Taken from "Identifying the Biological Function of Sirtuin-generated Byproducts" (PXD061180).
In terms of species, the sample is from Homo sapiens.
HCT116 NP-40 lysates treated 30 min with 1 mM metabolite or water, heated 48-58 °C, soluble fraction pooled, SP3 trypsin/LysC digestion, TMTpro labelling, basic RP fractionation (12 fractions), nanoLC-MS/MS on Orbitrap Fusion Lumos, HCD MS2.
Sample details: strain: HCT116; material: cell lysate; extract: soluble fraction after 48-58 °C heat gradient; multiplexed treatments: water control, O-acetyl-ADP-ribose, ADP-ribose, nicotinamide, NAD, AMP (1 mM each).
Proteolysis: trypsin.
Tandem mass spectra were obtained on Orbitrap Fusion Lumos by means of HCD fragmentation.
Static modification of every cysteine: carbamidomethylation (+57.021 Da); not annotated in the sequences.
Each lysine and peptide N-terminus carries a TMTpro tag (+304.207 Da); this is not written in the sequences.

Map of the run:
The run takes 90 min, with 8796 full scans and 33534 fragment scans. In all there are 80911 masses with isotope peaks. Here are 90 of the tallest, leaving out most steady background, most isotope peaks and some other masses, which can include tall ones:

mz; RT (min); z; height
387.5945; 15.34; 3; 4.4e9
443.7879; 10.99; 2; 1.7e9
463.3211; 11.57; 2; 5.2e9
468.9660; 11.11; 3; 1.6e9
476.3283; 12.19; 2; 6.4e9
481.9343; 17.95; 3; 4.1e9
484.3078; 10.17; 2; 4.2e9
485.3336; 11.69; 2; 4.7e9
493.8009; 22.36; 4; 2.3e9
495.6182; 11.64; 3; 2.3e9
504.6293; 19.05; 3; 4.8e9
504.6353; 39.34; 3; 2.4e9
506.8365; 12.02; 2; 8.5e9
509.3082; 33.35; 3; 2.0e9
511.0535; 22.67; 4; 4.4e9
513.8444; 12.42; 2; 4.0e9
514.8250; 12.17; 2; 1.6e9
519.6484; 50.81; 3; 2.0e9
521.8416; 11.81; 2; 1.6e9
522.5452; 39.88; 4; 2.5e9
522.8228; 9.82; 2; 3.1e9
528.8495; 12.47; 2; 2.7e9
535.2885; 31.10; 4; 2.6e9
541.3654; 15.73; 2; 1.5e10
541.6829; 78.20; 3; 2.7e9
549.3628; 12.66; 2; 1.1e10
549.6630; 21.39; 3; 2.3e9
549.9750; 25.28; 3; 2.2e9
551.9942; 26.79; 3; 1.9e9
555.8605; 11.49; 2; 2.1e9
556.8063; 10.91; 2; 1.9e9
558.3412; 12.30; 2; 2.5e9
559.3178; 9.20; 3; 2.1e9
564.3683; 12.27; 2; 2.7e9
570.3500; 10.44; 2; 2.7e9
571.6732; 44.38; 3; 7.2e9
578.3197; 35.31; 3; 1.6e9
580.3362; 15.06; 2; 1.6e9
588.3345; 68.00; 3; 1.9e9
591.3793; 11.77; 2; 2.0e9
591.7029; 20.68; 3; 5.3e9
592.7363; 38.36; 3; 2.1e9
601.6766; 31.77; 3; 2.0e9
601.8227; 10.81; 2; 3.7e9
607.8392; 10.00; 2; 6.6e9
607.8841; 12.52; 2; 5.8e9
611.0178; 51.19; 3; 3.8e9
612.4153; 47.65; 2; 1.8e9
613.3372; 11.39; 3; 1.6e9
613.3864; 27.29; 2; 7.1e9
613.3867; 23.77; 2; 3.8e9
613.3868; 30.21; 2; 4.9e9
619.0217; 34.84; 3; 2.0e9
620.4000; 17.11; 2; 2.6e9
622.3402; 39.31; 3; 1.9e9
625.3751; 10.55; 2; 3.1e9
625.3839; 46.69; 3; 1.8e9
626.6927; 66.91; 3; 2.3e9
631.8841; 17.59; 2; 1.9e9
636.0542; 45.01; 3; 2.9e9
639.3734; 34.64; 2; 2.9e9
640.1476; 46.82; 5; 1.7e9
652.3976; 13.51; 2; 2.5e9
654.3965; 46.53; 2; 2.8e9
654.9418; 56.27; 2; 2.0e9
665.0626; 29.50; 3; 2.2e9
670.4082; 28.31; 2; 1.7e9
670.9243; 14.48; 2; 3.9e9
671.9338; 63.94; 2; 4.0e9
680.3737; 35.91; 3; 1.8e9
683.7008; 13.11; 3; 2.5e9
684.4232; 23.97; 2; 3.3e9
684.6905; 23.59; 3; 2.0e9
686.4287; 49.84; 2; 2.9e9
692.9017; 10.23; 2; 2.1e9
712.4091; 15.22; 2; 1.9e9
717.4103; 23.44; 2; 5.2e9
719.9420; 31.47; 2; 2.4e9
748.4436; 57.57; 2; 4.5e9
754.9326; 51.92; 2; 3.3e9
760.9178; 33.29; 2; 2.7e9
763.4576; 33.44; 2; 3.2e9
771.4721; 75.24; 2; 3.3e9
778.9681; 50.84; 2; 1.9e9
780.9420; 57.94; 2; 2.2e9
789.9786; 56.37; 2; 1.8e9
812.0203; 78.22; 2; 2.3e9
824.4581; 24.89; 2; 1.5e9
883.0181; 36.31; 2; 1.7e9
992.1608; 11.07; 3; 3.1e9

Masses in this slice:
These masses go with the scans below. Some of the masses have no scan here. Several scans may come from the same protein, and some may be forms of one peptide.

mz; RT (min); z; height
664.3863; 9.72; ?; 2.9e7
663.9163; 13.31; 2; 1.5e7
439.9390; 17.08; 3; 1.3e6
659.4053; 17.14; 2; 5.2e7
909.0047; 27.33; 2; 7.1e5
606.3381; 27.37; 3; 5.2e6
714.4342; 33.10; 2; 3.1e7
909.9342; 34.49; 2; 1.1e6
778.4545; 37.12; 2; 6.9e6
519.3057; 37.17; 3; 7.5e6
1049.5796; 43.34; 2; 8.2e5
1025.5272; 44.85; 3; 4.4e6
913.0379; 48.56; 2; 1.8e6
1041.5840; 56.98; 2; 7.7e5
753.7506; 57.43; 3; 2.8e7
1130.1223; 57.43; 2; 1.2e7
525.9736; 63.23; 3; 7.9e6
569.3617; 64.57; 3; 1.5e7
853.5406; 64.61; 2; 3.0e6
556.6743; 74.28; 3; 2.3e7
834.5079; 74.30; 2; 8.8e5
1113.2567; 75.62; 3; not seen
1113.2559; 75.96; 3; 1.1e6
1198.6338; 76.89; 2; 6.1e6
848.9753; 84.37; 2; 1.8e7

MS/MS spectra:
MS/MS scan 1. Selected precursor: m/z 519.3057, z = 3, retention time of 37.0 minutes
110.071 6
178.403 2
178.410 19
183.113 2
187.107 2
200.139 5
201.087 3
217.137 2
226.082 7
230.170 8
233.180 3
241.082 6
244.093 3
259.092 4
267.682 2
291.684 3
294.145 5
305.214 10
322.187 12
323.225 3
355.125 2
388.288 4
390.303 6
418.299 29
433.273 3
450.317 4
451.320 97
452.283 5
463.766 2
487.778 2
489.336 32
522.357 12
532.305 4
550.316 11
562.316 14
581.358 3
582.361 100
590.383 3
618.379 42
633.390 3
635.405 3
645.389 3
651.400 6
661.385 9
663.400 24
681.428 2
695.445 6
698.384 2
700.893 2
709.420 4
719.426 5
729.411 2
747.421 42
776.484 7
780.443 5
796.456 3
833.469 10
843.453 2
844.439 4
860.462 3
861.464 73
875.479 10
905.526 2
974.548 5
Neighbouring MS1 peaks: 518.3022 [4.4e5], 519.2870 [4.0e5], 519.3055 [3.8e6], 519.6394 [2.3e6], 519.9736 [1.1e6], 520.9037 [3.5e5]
Possible identities:
#1 QEVVDVMK, probability 0.95
Source protein: Golgin subfamily A member 4 (GOLGA4, Q13439)
Matched peaks: 291.684 y2(2+); 305.214 intact tag; 433.273 b1; 451.320 y1; 562.316 b2; 582.361 y2; 633.390 a3; 661.385 b3; 681.428 y3; 796.456 y4; 875.479 b5; 974.548 b6
Another precursor seems to contribute: IAEENIMK/3 at m/z 519.31, with 489.336 b2; 618.379 b3; 695.445 y3; 747.421 b4; 861.464 b5

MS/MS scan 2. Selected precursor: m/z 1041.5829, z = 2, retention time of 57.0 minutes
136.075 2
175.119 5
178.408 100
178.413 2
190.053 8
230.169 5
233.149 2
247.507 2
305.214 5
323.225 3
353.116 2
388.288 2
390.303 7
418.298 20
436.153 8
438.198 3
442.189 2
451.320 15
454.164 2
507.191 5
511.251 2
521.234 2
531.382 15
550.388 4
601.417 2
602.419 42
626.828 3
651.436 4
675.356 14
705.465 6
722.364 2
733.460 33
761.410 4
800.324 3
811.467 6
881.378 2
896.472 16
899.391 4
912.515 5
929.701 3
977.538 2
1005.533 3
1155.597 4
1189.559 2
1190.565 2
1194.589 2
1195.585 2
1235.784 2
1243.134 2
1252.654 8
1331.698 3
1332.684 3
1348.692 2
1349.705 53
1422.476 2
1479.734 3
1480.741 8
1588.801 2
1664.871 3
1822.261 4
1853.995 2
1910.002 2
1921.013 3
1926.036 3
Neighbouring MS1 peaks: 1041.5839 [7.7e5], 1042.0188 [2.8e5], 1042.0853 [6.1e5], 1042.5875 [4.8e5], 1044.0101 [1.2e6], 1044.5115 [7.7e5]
Possible identities:
#1 LLAMPPNETCTVK, probability 0.99
Source protein: HBS1-like protein (HBS1L, Q9Y450)
Matched peaks: 305.214 intact tag; 390.303 a1; 418.298 b1; 438.198 internal-PPNE; 451.320 y1; 531.382 b2; 550.388 y2; 602.419 b3; 626.828 y8(2+); 651.436 y3; 675.356 y9(2+); 705.465 a4; 733.460 b4; 811.467 y4; 912.515 y5; 1155.597 y7; 1252.654 y8; 1331.698 y9-18; 1332.684 y9-17; 1349.705 y9; 1480.741 y10; 1664.871 y12

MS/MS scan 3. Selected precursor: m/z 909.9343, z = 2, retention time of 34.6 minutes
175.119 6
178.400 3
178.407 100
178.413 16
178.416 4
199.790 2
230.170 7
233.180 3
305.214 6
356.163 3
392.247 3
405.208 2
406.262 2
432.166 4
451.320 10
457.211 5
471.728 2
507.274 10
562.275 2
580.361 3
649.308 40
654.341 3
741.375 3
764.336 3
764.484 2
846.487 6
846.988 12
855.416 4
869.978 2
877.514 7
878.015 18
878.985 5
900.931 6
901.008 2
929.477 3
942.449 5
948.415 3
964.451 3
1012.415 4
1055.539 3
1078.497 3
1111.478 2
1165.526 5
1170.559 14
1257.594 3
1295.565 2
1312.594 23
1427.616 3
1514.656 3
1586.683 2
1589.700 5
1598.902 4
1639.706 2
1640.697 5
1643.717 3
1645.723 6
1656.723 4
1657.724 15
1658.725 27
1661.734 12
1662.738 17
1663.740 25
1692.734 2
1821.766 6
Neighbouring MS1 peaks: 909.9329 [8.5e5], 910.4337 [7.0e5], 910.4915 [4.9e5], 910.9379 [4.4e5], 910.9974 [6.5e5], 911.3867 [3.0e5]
Possible identities:
#1 SDFSNSLDSLCNR, probability 0.99
Source protein: Mediator of RNA polymerase II transcription subunit 12 (MED12, Q93074)
Matched peaks: 175.119 y1; 305.214 intact tag; 392.247 b1; 432.166 y3-17; 507.274 b2; 562.275 y4; 649.308 y5; 654.341 b3; 741.375 b4; 764.336 y6; 855.416 b5; 900.931 parent-18(2+); 942.449 b6; 964.451 y8; 1055.539 b7; 1078.497 y9; 1165.526 y10; 1170.559 b8; 1257.594 b9; 1295.565 y11-17; 1312.594 y11; 1427.616 y12

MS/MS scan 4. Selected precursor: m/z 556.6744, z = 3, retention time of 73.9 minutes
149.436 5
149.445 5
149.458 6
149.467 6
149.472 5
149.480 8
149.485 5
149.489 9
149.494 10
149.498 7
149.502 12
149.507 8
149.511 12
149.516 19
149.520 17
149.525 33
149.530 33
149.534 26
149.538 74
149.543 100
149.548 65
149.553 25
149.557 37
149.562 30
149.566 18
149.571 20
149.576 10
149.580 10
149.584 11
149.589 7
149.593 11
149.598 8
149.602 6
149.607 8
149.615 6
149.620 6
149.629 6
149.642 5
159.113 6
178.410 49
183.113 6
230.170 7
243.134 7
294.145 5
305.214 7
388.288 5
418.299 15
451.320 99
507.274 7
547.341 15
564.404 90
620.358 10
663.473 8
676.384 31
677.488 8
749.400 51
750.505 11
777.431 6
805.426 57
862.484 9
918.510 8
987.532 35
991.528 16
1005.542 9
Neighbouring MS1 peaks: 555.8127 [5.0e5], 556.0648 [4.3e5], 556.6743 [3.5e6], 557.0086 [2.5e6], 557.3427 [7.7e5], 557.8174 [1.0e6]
Possible identities:
#1 LEEELSVLK, probability 0.99
Source protein: Golgin subfamily A member 4 (GOLGA4, Q13439)
Matched peaks: 305.214 intact tag; 418.299 b1; 451.320 y1; 547.341 b2; 564.404 y2; 663.473 y3; 676.384 b3; 750.505 y4; 777.431 a4; 805.426 b4; 918.510 b5; 987.532 b6-18; 1005.542 b6

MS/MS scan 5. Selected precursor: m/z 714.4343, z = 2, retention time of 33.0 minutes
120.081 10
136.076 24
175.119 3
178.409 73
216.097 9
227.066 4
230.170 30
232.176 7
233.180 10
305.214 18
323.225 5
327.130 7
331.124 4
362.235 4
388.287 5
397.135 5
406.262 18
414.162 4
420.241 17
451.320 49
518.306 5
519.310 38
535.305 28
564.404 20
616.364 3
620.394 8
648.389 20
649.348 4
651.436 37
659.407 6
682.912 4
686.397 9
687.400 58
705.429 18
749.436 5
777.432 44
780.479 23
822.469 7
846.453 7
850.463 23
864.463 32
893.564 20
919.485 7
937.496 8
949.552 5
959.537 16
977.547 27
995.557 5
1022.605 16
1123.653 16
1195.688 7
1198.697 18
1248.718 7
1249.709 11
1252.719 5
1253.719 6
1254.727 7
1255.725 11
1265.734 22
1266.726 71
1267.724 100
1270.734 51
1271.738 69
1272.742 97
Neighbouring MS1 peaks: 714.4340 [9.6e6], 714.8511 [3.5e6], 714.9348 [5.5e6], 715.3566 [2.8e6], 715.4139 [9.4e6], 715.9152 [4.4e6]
Possible identities:
#1 TELESLK, probability 0.99
Source protein: Golgin subfamily A member 4 (GOLGA4, Q13439)
Matched peaks: 305.214 intact tag; 406.262 b1; 451.320 y1; 535.305 b2; 564.404 y2; 620.394 a3; 648.389 b3; 651.436 y3; 705.429 parent-18(2+); 749.436 a4; 777.432 b4; 780.479 y4; 846.453 b5-18; 864.463 b5; 893.564 y5; 949.552 a6; 959.537 b6-18; 977.547 b6; 1022.605 y6

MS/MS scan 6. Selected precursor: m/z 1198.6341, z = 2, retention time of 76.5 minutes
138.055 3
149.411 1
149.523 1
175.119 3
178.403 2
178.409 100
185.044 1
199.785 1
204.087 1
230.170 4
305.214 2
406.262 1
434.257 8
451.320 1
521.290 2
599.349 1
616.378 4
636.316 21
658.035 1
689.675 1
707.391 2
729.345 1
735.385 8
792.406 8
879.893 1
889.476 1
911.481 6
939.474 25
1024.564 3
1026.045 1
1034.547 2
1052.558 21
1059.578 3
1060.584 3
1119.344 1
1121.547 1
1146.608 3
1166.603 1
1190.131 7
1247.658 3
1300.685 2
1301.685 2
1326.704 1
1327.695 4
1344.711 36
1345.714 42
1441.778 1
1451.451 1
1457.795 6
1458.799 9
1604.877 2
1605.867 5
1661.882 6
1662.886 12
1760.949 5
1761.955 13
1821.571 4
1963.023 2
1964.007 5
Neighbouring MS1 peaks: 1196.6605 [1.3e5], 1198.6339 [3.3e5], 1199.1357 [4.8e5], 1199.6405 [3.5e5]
Possible identities:
#1 ESDVGFIPTSGLSGENLITR, probability 0.99
Source protein: HBS1-like protein (HBS1L, Q9Y450)
Matched peaks: 175.119 y1; 305.214 intact tag; 406.262 a1; 434.257 b1; 521.290 b2; 599.349 y5-17; 616.378 y5; 636.316 b3; 707.391 a4; 735.385 b4; 792.406 b5; 889.476 y8; 911.481 a6; 939.474 b6; 1024.564 a7; 1034.547 b7-18; 1052.558 b7; 1059.578 y10; 1060.584 y10 isotope; 1146.608 y11; 1190.131 parent-17(2+); 1247.658 y12; 1326.704 y13-18; 1327.695 y13-17; 1344.711 y13; 1345.714 y13 isotope; 1457.795 y14; 1458.799 y14 isotope; 1604.877 y15; 1661.882 y16; 1662.886 y16 isotope; 1760.949 y17; 1963.023 y19

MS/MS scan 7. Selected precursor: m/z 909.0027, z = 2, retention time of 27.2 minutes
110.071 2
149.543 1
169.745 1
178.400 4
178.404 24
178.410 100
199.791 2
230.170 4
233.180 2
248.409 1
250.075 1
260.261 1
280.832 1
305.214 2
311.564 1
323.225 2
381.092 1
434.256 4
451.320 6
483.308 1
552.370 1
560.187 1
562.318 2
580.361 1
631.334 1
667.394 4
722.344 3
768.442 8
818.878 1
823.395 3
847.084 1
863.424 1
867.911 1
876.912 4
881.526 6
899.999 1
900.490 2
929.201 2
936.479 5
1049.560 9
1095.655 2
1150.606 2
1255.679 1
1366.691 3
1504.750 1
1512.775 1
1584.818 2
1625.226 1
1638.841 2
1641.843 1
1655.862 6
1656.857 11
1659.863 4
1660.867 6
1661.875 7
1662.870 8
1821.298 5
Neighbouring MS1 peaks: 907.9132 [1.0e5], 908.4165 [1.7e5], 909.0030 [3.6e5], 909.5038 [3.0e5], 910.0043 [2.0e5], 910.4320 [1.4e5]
Possible identities:
#1 EQCTLLTSEK, probability 0.99
Source protein: Golgin subfamily A member 4 (GOLGA4, Q13439)
Matched peaks: 305.214 intact tag; 434.256 b1; 451.320 y1; 562.318 b2; 580.361 y2; 667.394 y3; 722.344 b3; 768.442 y4; 823.395 b4; 881.526 y5; 899.999 parent-18(2+); 900.490 parent-17(2+); 936.479 b5; 1049.560 b6; 1095.655 y7; 1150.606 b7; 1255.679 y8; 1366.691 b9

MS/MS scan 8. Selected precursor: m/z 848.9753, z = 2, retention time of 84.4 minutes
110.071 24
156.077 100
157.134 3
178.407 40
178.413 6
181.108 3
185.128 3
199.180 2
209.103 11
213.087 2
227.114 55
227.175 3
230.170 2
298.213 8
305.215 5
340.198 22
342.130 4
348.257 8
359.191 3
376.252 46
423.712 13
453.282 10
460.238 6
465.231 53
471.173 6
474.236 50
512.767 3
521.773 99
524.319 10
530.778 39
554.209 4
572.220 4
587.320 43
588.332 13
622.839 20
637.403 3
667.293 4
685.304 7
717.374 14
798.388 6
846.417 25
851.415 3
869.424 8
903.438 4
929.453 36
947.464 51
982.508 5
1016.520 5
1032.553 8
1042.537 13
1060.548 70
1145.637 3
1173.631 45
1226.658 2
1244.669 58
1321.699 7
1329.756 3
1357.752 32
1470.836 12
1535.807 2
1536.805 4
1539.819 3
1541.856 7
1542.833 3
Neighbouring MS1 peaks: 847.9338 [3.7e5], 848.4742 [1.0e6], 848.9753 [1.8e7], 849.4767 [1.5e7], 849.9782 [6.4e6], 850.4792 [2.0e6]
Possible identities:
#1 APDEETLIALLAH, probability 0.99
Source protein: Peptidyl-tRNA hydrolase 2, mitochondrial (PTRH2, Q9Y3E5)
Matched peaks: 110.071 imm. H; 156.077 y1; 157.134 internal-IA-28; 185.128 internal-IA; 199.180 internal-LI-28; 209.103 y2-18; 213.087 internal-PD; 227.114 y2; 227.175 internal-LI; 298.213 internal-LIA; 305.215 intact tag; 340.198 y3; 342.130 internal-PDE; 348.257 a1; 376.252 b1; 453.282 y4; 471.173 internal-PDEE; 524.319 y5; 572.220 internal-PDEET; 588.332 b3; 637.403 y6; 685.304 internal-PDEETL; 717.374 b4; 846.417 b5; 929.453 b6-18; 947.464 b6; 1032.553 a7; 1042.537 b7-18; 1060.548 b7; 1145.637 a8; 1173.631 b8; 1226.658 b9-18; 1244.669 b9; 1321.699 y12; 1329.756 a10; 1357.752 b10; 1470.836 b11

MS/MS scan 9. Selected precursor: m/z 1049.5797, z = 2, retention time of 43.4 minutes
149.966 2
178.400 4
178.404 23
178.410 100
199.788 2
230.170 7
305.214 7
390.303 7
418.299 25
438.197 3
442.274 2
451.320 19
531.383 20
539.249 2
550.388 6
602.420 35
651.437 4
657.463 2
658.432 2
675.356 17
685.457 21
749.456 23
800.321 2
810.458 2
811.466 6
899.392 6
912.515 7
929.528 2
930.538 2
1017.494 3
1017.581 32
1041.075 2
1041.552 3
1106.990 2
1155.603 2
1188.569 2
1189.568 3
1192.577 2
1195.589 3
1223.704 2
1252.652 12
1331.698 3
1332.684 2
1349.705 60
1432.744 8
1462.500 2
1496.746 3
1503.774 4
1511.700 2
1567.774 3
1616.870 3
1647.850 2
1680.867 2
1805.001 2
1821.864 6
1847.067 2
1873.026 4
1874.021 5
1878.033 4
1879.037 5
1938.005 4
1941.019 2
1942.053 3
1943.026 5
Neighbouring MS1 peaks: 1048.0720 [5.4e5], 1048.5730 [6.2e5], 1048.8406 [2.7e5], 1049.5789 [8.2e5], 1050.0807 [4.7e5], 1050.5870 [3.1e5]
Compared with scan 2, the neutral mass is about 15.99 Da heavier. Recurring here: that scan's y2, y3, y4, y5, y7, y8, y9 and y9(2+). Shifted by that mass: that scan's b4 to 749.456, y10 to 1496.746, y12 to 1680.867.
Possible identities:
#1 LLAM(ox)PPNETCTVK, probability 0.99
Source protein: HBS1-like protein (HBS1L, Q9Y450)
Matched peaks: 305.214 intact tag; 390.303 a1; 418.299 b1; 438.197 internal-PPNE; 451.320 y1; 531.383 b2; 539.249 internal-PPNET; 550.388 y2; 602.420 b3; 651.437 y3; 675.356 y9(2+); 685.457 b4-64; 749.456 b4; 811.466 y4; 912.515 y5; 1017.581 parent-64(2+); 1041.075 parent-17(2+); 1041.552 y6; 1155.603 y7; 1252.652 y8; 1331.698 y9-18; 1332.684 y9-17; 1349.705 y9; 1432.744 y10-64; 1496.746 y10; 1503.774 y11-64; 1567.774 y11; 1616.870 y12-64; 1647.850 b12; 1680.867 y12

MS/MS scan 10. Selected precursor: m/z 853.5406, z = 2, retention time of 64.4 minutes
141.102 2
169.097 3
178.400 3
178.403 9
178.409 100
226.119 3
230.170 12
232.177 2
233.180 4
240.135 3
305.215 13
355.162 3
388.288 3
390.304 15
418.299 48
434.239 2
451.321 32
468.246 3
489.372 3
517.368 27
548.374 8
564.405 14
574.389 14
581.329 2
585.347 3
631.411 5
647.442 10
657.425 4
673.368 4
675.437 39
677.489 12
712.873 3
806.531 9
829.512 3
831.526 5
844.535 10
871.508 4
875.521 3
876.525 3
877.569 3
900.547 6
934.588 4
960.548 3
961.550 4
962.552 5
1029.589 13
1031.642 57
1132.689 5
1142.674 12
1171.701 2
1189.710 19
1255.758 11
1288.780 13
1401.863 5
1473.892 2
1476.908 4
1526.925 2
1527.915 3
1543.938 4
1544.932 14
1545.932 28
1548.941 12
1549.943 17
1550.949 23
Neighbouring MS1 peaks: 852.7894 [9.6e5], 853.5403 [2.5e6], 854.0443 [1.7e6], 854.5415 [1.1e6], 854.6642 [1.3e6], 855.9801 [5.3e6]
Possible identities:
#1 LVGTPGAELLK, probability 0.99
Source protein: Mitogen-activated protein kinase 14 (MAPK14, Q16539)
Matched peaks: 226.119 internal-PGA; 305.215 intact tag; 355.162 internal-PGAE; 390.304 a1; 418.299 b1; 451.321 y1; 468.246 internal-PGAEL; 489.372 a2; 517.368 b2; 564.405 y2; 574.389 b3; 581.329 internal-PGAELL; 647.442 a4; 657.425 b4-18; 675.437 b4; 677.489 y3; 806.531 y4; 829.512 b6; 844.535 parent-18(2+); 877.569 y5; 900.547 b7; 934.588 y6; 1029.589 b8; 1031.642 y7; 1132.689 y8; 1142.674 b9; 1171.701 y9-18; 1189.710 y9; 1255.758 b10; 1288.780 y10

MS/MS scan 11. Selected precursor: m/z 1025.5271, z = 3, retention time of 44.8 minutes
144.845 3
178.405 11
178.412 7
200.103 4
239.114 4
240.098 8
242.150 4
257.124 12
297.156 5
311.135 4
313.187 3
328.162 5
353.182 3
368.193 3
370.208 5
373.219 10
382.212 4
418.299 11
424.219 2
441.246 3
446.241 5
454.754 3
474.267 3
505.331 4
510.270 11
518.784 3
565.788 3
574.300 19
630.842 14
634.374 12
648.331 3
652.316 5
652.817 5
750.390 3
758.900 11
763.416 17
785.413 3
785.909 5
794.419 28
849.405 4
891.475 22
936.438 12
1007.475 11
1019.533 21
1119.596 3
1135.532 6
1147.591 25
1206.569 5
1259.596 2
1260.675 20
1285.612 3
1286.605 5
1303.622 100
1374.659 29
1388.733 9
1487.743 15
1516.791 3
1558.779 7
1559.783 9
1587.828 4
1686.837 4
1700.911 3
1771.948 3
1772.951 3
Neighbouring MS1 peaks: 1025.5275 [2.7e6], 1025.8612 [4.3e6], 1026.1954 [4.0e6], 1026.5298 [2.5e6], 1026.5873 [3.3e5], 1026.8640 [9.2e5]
Possible identities:
#1 ISEEQQQLQQALAPAQASSNSSTPTR, probability 0.99
Source protein: Golgin subfamily A member 4 (GOLGA4, Q13439)
Matched peaks: 200.103 internal-QA; 242.150 internal-QL; 257.124 internal-QQ; 297.156 internal-PAQ; 313.187 internal-QAL; 328.162 internal-QQA; 368.193 internal-APAQ; 370.208 internal-QQL; 373.219 y3; 418.299 b1; 441.246 internal-LQQA; 474.267 y4; 505.331 b2; 634.374 b3; 648.331 y6; 652.316 y13(2+); 652.817 y13(2+) isotope; 763.416 b4; 849.405 y8; 891.475 b5; 936.438 y9; 1007.475 y10; 1019.533 b6; 1119.596 a7; 1135.532 y11; 1147.591 b7; 1206.569 y12; 1260.675 b8; 1286.605 y13-17; 1303.622 y13; 1374.659 y14; 1388.733 b9; 1487.743 y15; 1516.791 b10; 1558.779 y16; 1559.783 y16 isotope; 1587.828 b11; 1686.837 y17; 1700.911 b12; 1771.948 b13; 1772.951 b13 isotope

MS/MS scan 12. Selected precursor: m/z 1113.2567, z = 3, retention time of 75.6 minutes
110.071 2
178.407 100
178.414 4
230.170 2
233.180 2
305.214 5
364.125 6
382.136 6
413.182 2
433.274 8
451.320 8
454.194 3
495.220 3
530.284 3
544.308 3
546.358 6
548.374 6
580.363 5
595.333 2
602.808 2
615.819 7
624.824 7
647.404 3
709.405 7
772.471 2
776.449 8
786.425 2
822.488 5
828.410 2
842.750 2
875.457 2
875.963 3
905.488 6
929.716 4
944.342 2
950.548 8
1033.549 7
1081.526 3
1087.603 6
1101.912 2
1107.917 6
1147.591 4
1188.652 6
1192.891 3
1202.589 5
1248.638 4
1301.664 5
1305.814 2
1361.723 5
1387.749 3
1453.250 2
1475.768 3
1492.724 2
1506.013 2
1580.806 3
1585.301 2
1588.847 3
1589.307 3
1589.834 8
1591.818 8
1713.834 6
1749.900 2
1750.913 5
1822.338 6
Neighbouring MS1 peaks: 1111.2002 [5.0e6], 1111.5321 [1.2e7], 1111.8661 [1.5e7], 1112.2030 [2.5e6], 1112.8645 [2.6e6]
Possible identities:
#1 QLTEEQNTLNISFQQATHQLEEK, probability 0.99
Source protein: Golgin subfamily A member 4 (GOLGA4, Q13439)
Matched peaks: 110.071 imm. H; 305.214 intact tag; 433.274 b1; 451.320 y1; 544.308 y6(2+); 546.358 b2; 580.363 y2; 647.404 b3; 709.405 y3; 776.449 b4; 822.488 y4; 875.457 y12(2+); 875.963 y12(2+) isotope; 905.488 b5; 950.548 y5; 1033.549 b6; 1087.603 y6; 1147.591 b7; 1188.652 y7; 1248.638 b8; 1361.723 b9; 1387.749 y9; 1453.250 y22(2+); 1475.768 b10; 1588.847 b11; 1749.900 y12; 1750.913 y12 isotope

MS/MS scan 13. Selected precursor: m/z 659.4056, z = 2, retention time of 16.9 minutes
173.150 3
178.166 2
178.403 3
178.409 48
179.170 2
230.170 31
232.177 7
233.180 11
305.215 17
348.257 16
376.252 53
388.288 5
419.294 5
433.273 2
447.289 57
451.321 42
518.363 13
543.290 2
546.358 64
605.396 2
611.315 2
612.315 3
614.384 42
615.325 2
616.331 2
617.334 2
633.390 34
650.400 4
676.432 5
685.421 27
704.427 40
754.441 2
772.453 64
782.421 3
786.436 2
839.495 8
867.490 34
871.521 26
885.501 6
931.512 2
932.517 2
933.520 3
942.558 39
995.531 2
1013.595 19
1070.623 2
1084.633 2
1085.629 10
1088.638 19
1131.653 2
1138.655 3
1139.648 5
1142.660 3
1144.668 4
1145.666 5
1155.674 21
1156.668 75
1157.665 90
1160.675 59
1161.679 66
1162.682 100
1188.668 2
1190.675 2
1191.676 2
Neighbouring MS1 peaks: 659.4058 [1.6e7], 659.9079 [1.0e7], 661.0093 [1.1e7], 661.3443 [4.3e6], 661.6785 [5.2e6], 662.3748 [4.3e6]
Possible identities:
#1 AAVSAYK, probability 0.99
Source protein: Peptidyl-tRNA hydrolase 2, mitochondrial (PTRH2, Q9Y3E5)
Matched peaks: 305.215 intact tag; 348.257 a1; 376.252 b1; 419.294 a2; 447.289 b2; 451.321 y1; 518.363 a3; 546.358 b3; 605.396 a4; 614.384 y2; 633.390 b4; 650.400 parent-18(2+); 676.432 a5; 685.421 y3; 704.427 b5; 754.441 y4-18; 772.453 y4; 839.495 a6; 867.490 b6; 871.521 y5; 942.558 y6

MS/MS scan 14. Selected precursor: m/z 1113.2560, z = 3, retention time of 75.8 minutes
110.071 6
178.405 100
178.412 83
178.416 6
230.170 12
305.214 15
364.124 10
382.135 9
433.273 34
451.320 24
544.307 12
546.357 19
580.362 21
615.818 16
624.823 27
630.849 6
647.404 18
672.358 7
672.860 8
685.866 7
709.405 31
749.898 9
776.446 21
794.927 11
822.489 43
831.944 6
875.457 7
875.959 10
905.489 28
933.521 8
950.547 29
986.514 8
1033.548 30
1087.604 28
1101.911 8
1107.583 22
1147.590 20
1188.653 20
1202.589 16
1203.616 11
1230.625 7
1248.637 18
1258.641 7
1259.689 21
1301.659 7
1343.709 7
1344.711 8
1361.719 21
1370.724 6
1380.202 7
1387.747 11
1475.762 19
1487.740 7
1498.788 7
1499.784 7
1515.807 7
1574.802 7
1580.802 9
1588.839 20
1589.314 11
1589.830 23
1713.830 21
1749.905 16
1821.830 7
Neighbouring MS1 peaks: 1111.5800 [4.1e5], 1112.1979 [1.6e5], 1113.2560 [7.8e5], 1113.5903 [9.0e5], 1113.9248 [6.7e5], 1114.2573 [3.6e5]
The same precursor as scan 12 and at about the same time. The peaks in common include scan 12's y4, y5, y6, y6(2+), y7, y9, y12 and y12(2+).
Possible identities:
#1 QLTEEQNTLNISFQQATHQLEEK, probability 0.99
Source protein: Golgin subfamily A member 4 (GOLGA4, Q13439)
Matched peaks: 110.071 imm. H; 305.214 intact tag; 433.273 b1; 451.320 y1; 544.307 y6(2+); 546.357 b2; 580.362 y2; 647.404 b3; 685.866 y9-17(2+); 709.405 y3; 749.898 y10-17(2+); 776.446 b4; 822.489 y4; 831.944 y11(2+); 875.457 y12(2+); 875.959 y12(2+) isotope; 905.489 b5; 933.521 y5-17; 950.547 y5; 1033.548 b6; 1087.604 y6; 1107.583 parent-17(3+); 1147.590 b7; 1188.653 y7; 1230.625 b8-18; 1248.637 b8; 1258.641 b19(2+); 1259.689 y8; 1343.709 b9-18; 1344.711 b9-18 isotope; 1361.719 b9; 1370.724 y9-17; 1387.747 y9; 1475.762 b10; 1498.788 y10-17; 1499.784 y10-17 isotope; 1515.807 y10; 1588.839 b11; 1589.830 b11 isotope; 1749.905 y12

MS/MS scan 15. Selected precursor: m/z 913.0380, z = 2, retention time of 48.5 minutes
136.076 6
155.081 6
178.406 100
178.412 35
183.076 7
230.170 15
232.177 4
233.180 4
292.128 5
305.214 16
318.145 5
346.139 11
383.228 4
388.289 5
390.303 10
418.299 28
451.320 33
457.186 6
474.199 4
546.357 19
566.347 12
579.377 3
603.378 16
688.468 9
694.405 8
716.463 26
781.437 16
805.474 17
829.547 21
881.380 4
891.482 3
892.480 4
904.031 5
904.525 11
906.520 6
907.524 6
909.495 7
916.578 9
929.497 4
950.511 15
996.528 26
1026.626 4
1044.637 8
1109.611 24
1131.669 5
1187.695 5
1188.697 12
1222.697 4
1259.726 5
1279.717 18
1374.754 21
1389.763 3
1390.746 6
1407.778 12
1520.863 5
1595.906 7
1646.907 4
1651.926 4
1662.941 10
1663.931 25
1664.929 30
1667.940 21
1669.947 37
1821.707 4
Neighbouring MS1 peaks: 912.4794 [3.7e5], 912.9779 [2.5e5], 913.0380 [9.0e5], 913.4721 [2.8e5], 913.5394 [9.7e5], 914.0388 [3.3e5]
Possible identities:
#1 LQGILSQSQDK, probability 0.99
Source protein: Golgin subfamily A member 4 (GOLGA4, Q13439)
Matched peaks: 305.214 intact tag; 390.303 a1; 418.299 b1; 451.320 y1; 546.357 b2; 566.347 y2; 603.378 b3; 688.468 a4; 694.405 y3; 716.463 b4; 781.437 y4; 829.547 b5; 891.482 y5-18; 904.031 parent-18(2+); 904.525 parent-17(2+); 909.495 y5; 916.578 b6; 996.528 y6; 1026.626 b7-18; 1044.637 b7; 1109.611 y7; 1131.669 b8; 1222.697 y8; 1259.726 b9; 1279.717 y9; 1374.754 b10; 1389.763 y10-18; 1390.746 y10-17; 1407.778 y10

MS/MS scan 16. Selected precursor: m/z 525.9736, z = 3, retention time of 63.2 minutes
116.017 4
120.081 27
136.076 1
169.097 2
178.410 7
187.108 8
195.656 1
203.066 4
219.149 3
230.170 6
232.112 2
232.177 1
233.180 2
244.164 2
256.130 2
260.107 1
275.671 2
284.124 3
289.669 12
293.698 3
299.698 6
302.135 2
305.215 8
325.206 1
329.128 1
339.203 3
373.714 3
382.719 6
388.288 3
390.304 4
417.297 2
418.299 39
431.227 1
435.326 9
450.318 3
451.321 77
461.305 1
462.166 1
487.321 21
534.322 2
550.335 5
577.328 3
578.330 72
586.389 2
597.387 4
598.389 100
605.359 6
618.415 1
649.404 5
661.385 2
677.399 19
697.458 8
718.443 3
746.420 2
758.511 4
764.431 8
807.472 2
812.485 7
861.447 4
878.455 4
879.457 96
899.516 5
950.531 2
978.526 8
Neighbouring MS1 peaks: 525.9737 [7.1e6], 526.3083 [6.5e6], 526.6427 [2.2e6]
Possible identities:
#1 LCVSDVFK, probability 0.99
Source protein: HBS1-like protein (HBS1L, Q9Y450)
Matched peaks: 120.081 imm. F; 169.097 internal-VS-18; 187.108 internal-VS; 203.066 internal-SD; 232.112 internal-CV-28; 260.107 internal-CV; 284.124 internal-VSD-18; 299.698 y2(2+); 302.135 internal-VSD; 305.215 intact tag; 390.304 a1; 418.299 b1; 451.321 y1; 462.166 internal-CVSD; 550.335 a2; 578.330 b2; 598.389 y2; 649.404 a3; 677.399 b3; 697.458 y3; 746.420 b4-18; 764.431 b4; 812.485 y4; 861.447 b5-18; 879.457 b5; 899.516 y5; 950.531 a6; 978.526 b6

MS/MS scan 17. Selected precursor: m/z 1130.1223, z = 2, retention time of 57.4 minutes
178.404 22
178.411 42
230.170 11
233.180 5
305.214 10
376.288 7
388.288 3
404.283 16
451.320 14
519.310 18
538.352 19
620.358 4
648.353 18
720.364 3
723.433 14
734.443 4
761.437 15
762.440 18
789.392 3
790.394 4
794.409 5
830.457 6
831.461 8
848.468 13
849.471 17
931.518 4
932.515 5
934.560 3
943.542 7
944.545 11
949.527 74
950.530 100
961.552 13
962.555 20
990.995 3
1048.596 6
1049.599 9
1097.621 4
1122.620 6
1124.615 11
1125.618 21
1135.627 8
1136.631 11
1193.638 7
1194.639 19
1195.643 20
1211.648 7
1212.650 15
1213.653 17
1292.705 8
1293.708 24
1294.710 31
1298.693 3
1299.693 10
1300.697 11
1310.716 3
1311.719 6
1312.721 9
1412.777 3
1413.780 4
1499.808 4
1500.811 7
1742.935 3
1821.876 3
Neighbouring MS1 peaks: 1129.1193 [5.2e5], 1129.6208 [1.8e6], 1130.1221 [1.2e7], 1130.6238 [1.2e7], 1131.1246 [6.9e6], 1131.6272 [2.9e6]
Possible identities:
#1 VDELSLYSVPEGQSK, probability 0.99
Source protein: MICOS complex subunit MIC26 (APOO, Q9BUR5)
Matched peaks: 305.214 intact tag; 376.288 a1; 404.283 b1; 451.320 y1; 519.310 b2; 538.352 y2; 620.358 a3; 648.353 b3; 723.433 y4; 761.437 b4; 830.457 b5-18; 848.468 b5; 931.518 y6-18; 943.542 b6-18; 949.527 y6; 961.552 b6; 1048.596 y7; 1124.615 b7; 1135.627 y8; 1193.638 b8-18; 1211.648 b8; 1292.705 b9-18; 1298.693 y9; 1310.716 b9

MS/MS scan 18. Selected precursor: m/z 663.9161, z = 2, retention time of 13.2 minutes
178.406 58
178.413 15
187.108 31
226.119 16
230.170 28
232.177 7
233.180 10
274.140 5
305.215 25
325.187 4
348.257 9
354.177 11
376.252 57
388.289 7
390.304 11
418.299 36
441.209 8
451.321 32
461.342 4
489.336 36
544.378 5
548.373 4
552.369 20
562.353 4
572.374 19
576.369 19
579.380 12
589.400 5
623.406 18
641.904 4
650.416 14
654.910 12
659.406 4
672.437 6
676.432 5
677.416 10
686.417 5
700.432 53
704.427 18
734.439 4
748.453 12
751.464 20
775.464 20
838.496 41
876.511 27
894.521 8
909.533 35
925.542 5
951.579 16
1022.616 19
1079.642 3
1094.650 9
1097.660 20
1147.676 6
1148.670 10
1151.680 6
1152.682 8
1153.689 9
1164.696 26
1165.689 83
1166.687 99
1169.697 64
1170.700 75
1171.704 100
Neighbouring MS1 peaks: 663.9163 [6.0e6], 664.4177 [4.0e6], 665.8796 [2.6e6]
Possible identities:
#1 ALSTAQK, probability 0.99
Source protein: Golgin subfamily A member 4 (GOLGA4, Q13439)
Matched peaks: 305.215 intact tag; 348.257 a1; 376.252 b1; 451.321 y1; 461.342 a2; 489.336 b2; 548.373 a3; 562.353 y2-17; 576.369 b3; 579.380 y2; 650.416 y3; 654.910 parent-18(2+); 659.406 b4-18; 677.416 b4; 734.439 y4-17; 748.453 b5; 751.464 y4; 838.496 y5; 876.511 b6; 951.579 y6

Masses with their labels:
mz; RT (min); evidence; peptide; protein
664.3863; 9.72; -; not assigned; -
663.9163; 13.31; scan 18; ALSTAQK; GOLGA4
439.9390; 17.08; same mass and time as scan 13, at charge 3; AAVSAYK; PTRH2
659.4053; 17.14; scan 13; AAVSAYK; PTRH2
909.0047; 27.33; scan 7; EQCTLLTSEK; GOLGA4
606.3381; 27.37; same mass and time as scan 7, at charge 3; EQCTLLTSEK; GOLGA4
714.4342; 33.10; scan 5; TELESLK; GOLGA4
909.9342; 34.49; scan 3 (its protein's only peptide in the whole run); SDFSNSLDSLCNR; MED12 (rests on one peptide)
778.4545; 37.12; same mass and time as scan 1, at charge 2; QEVVDVMK; GOLGA4
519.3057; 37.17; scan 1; QEVVDVMK; GOLGA4
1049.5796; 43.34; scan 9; LLAM(ox)PPNETCTVK; HBS1L
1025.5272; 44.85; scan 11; ISEEQQQLQQALAPAQASSNSSTPTR; GOLGA4
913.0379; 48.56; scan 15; LQGILSQSQDK; GOLGA4
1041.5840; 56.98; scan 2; LLAMPPNETCTVK; HBS1L
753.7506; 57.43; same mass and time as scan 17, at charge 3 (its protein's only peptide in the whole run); VDELSLYSVPEGQSK; APOO (rests on one peptide)
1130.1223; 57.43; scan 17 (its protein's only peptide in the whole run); VDELSLYSVPEGQSK; APOO (rests on one peptide)
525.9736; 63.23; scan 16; LCVSDVFK; HBS1L
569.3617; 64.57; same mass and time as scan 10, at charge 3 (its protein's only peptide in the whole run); LVGTPGAELLK; MAPK14 (rests on one peptide)
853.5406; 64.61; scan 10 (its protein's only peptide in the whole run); LVGTPGAELLK; MAPK14 (rests on one peptide)
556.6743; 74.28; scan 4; LEEELSVLK; GOLGA4
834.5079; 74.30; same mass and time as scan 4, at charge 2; LEEELSVLK; GOLGA4
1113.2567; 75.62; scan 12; QLTEEQNTLNISFQQATHQLEEK; GOLGA4
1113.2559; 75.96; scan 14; QLTEEQNTLNISFQQATHQLEEK; GOLGA4
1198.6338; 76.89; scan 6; ESDVGFIPTSGLSGENLITR; HBS1L
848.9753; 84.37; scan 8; APDEETLIALLAH; PTRH2

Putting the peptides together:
- Scans 1, 4, 5, 7, 11, 12, 14, 15 and 18: 8 peptides of Golgin subfamily A member 4 (GOLGA4, Q13439). These scans cover residues 9-34, 174-184, 307-316, 419-425, 464-471, 614-620, 703-711 and 1280-1302 of its 2230 residues.
- Scans 2, 6, 9 and 16: 3 peptides of HBS1-like protein (HBS1L, Q9Y450). These scans cover residues 436-455, 490-497 and 520-532 of its 684 residues.
- Scans 8 and 13: 2 peptides of Peptidyl-tRNA hydrolase 2, mitochondrial (PTRH2, Q9Y3E5). These scans cover residues 89-95 and 120-132 of its 179 residues.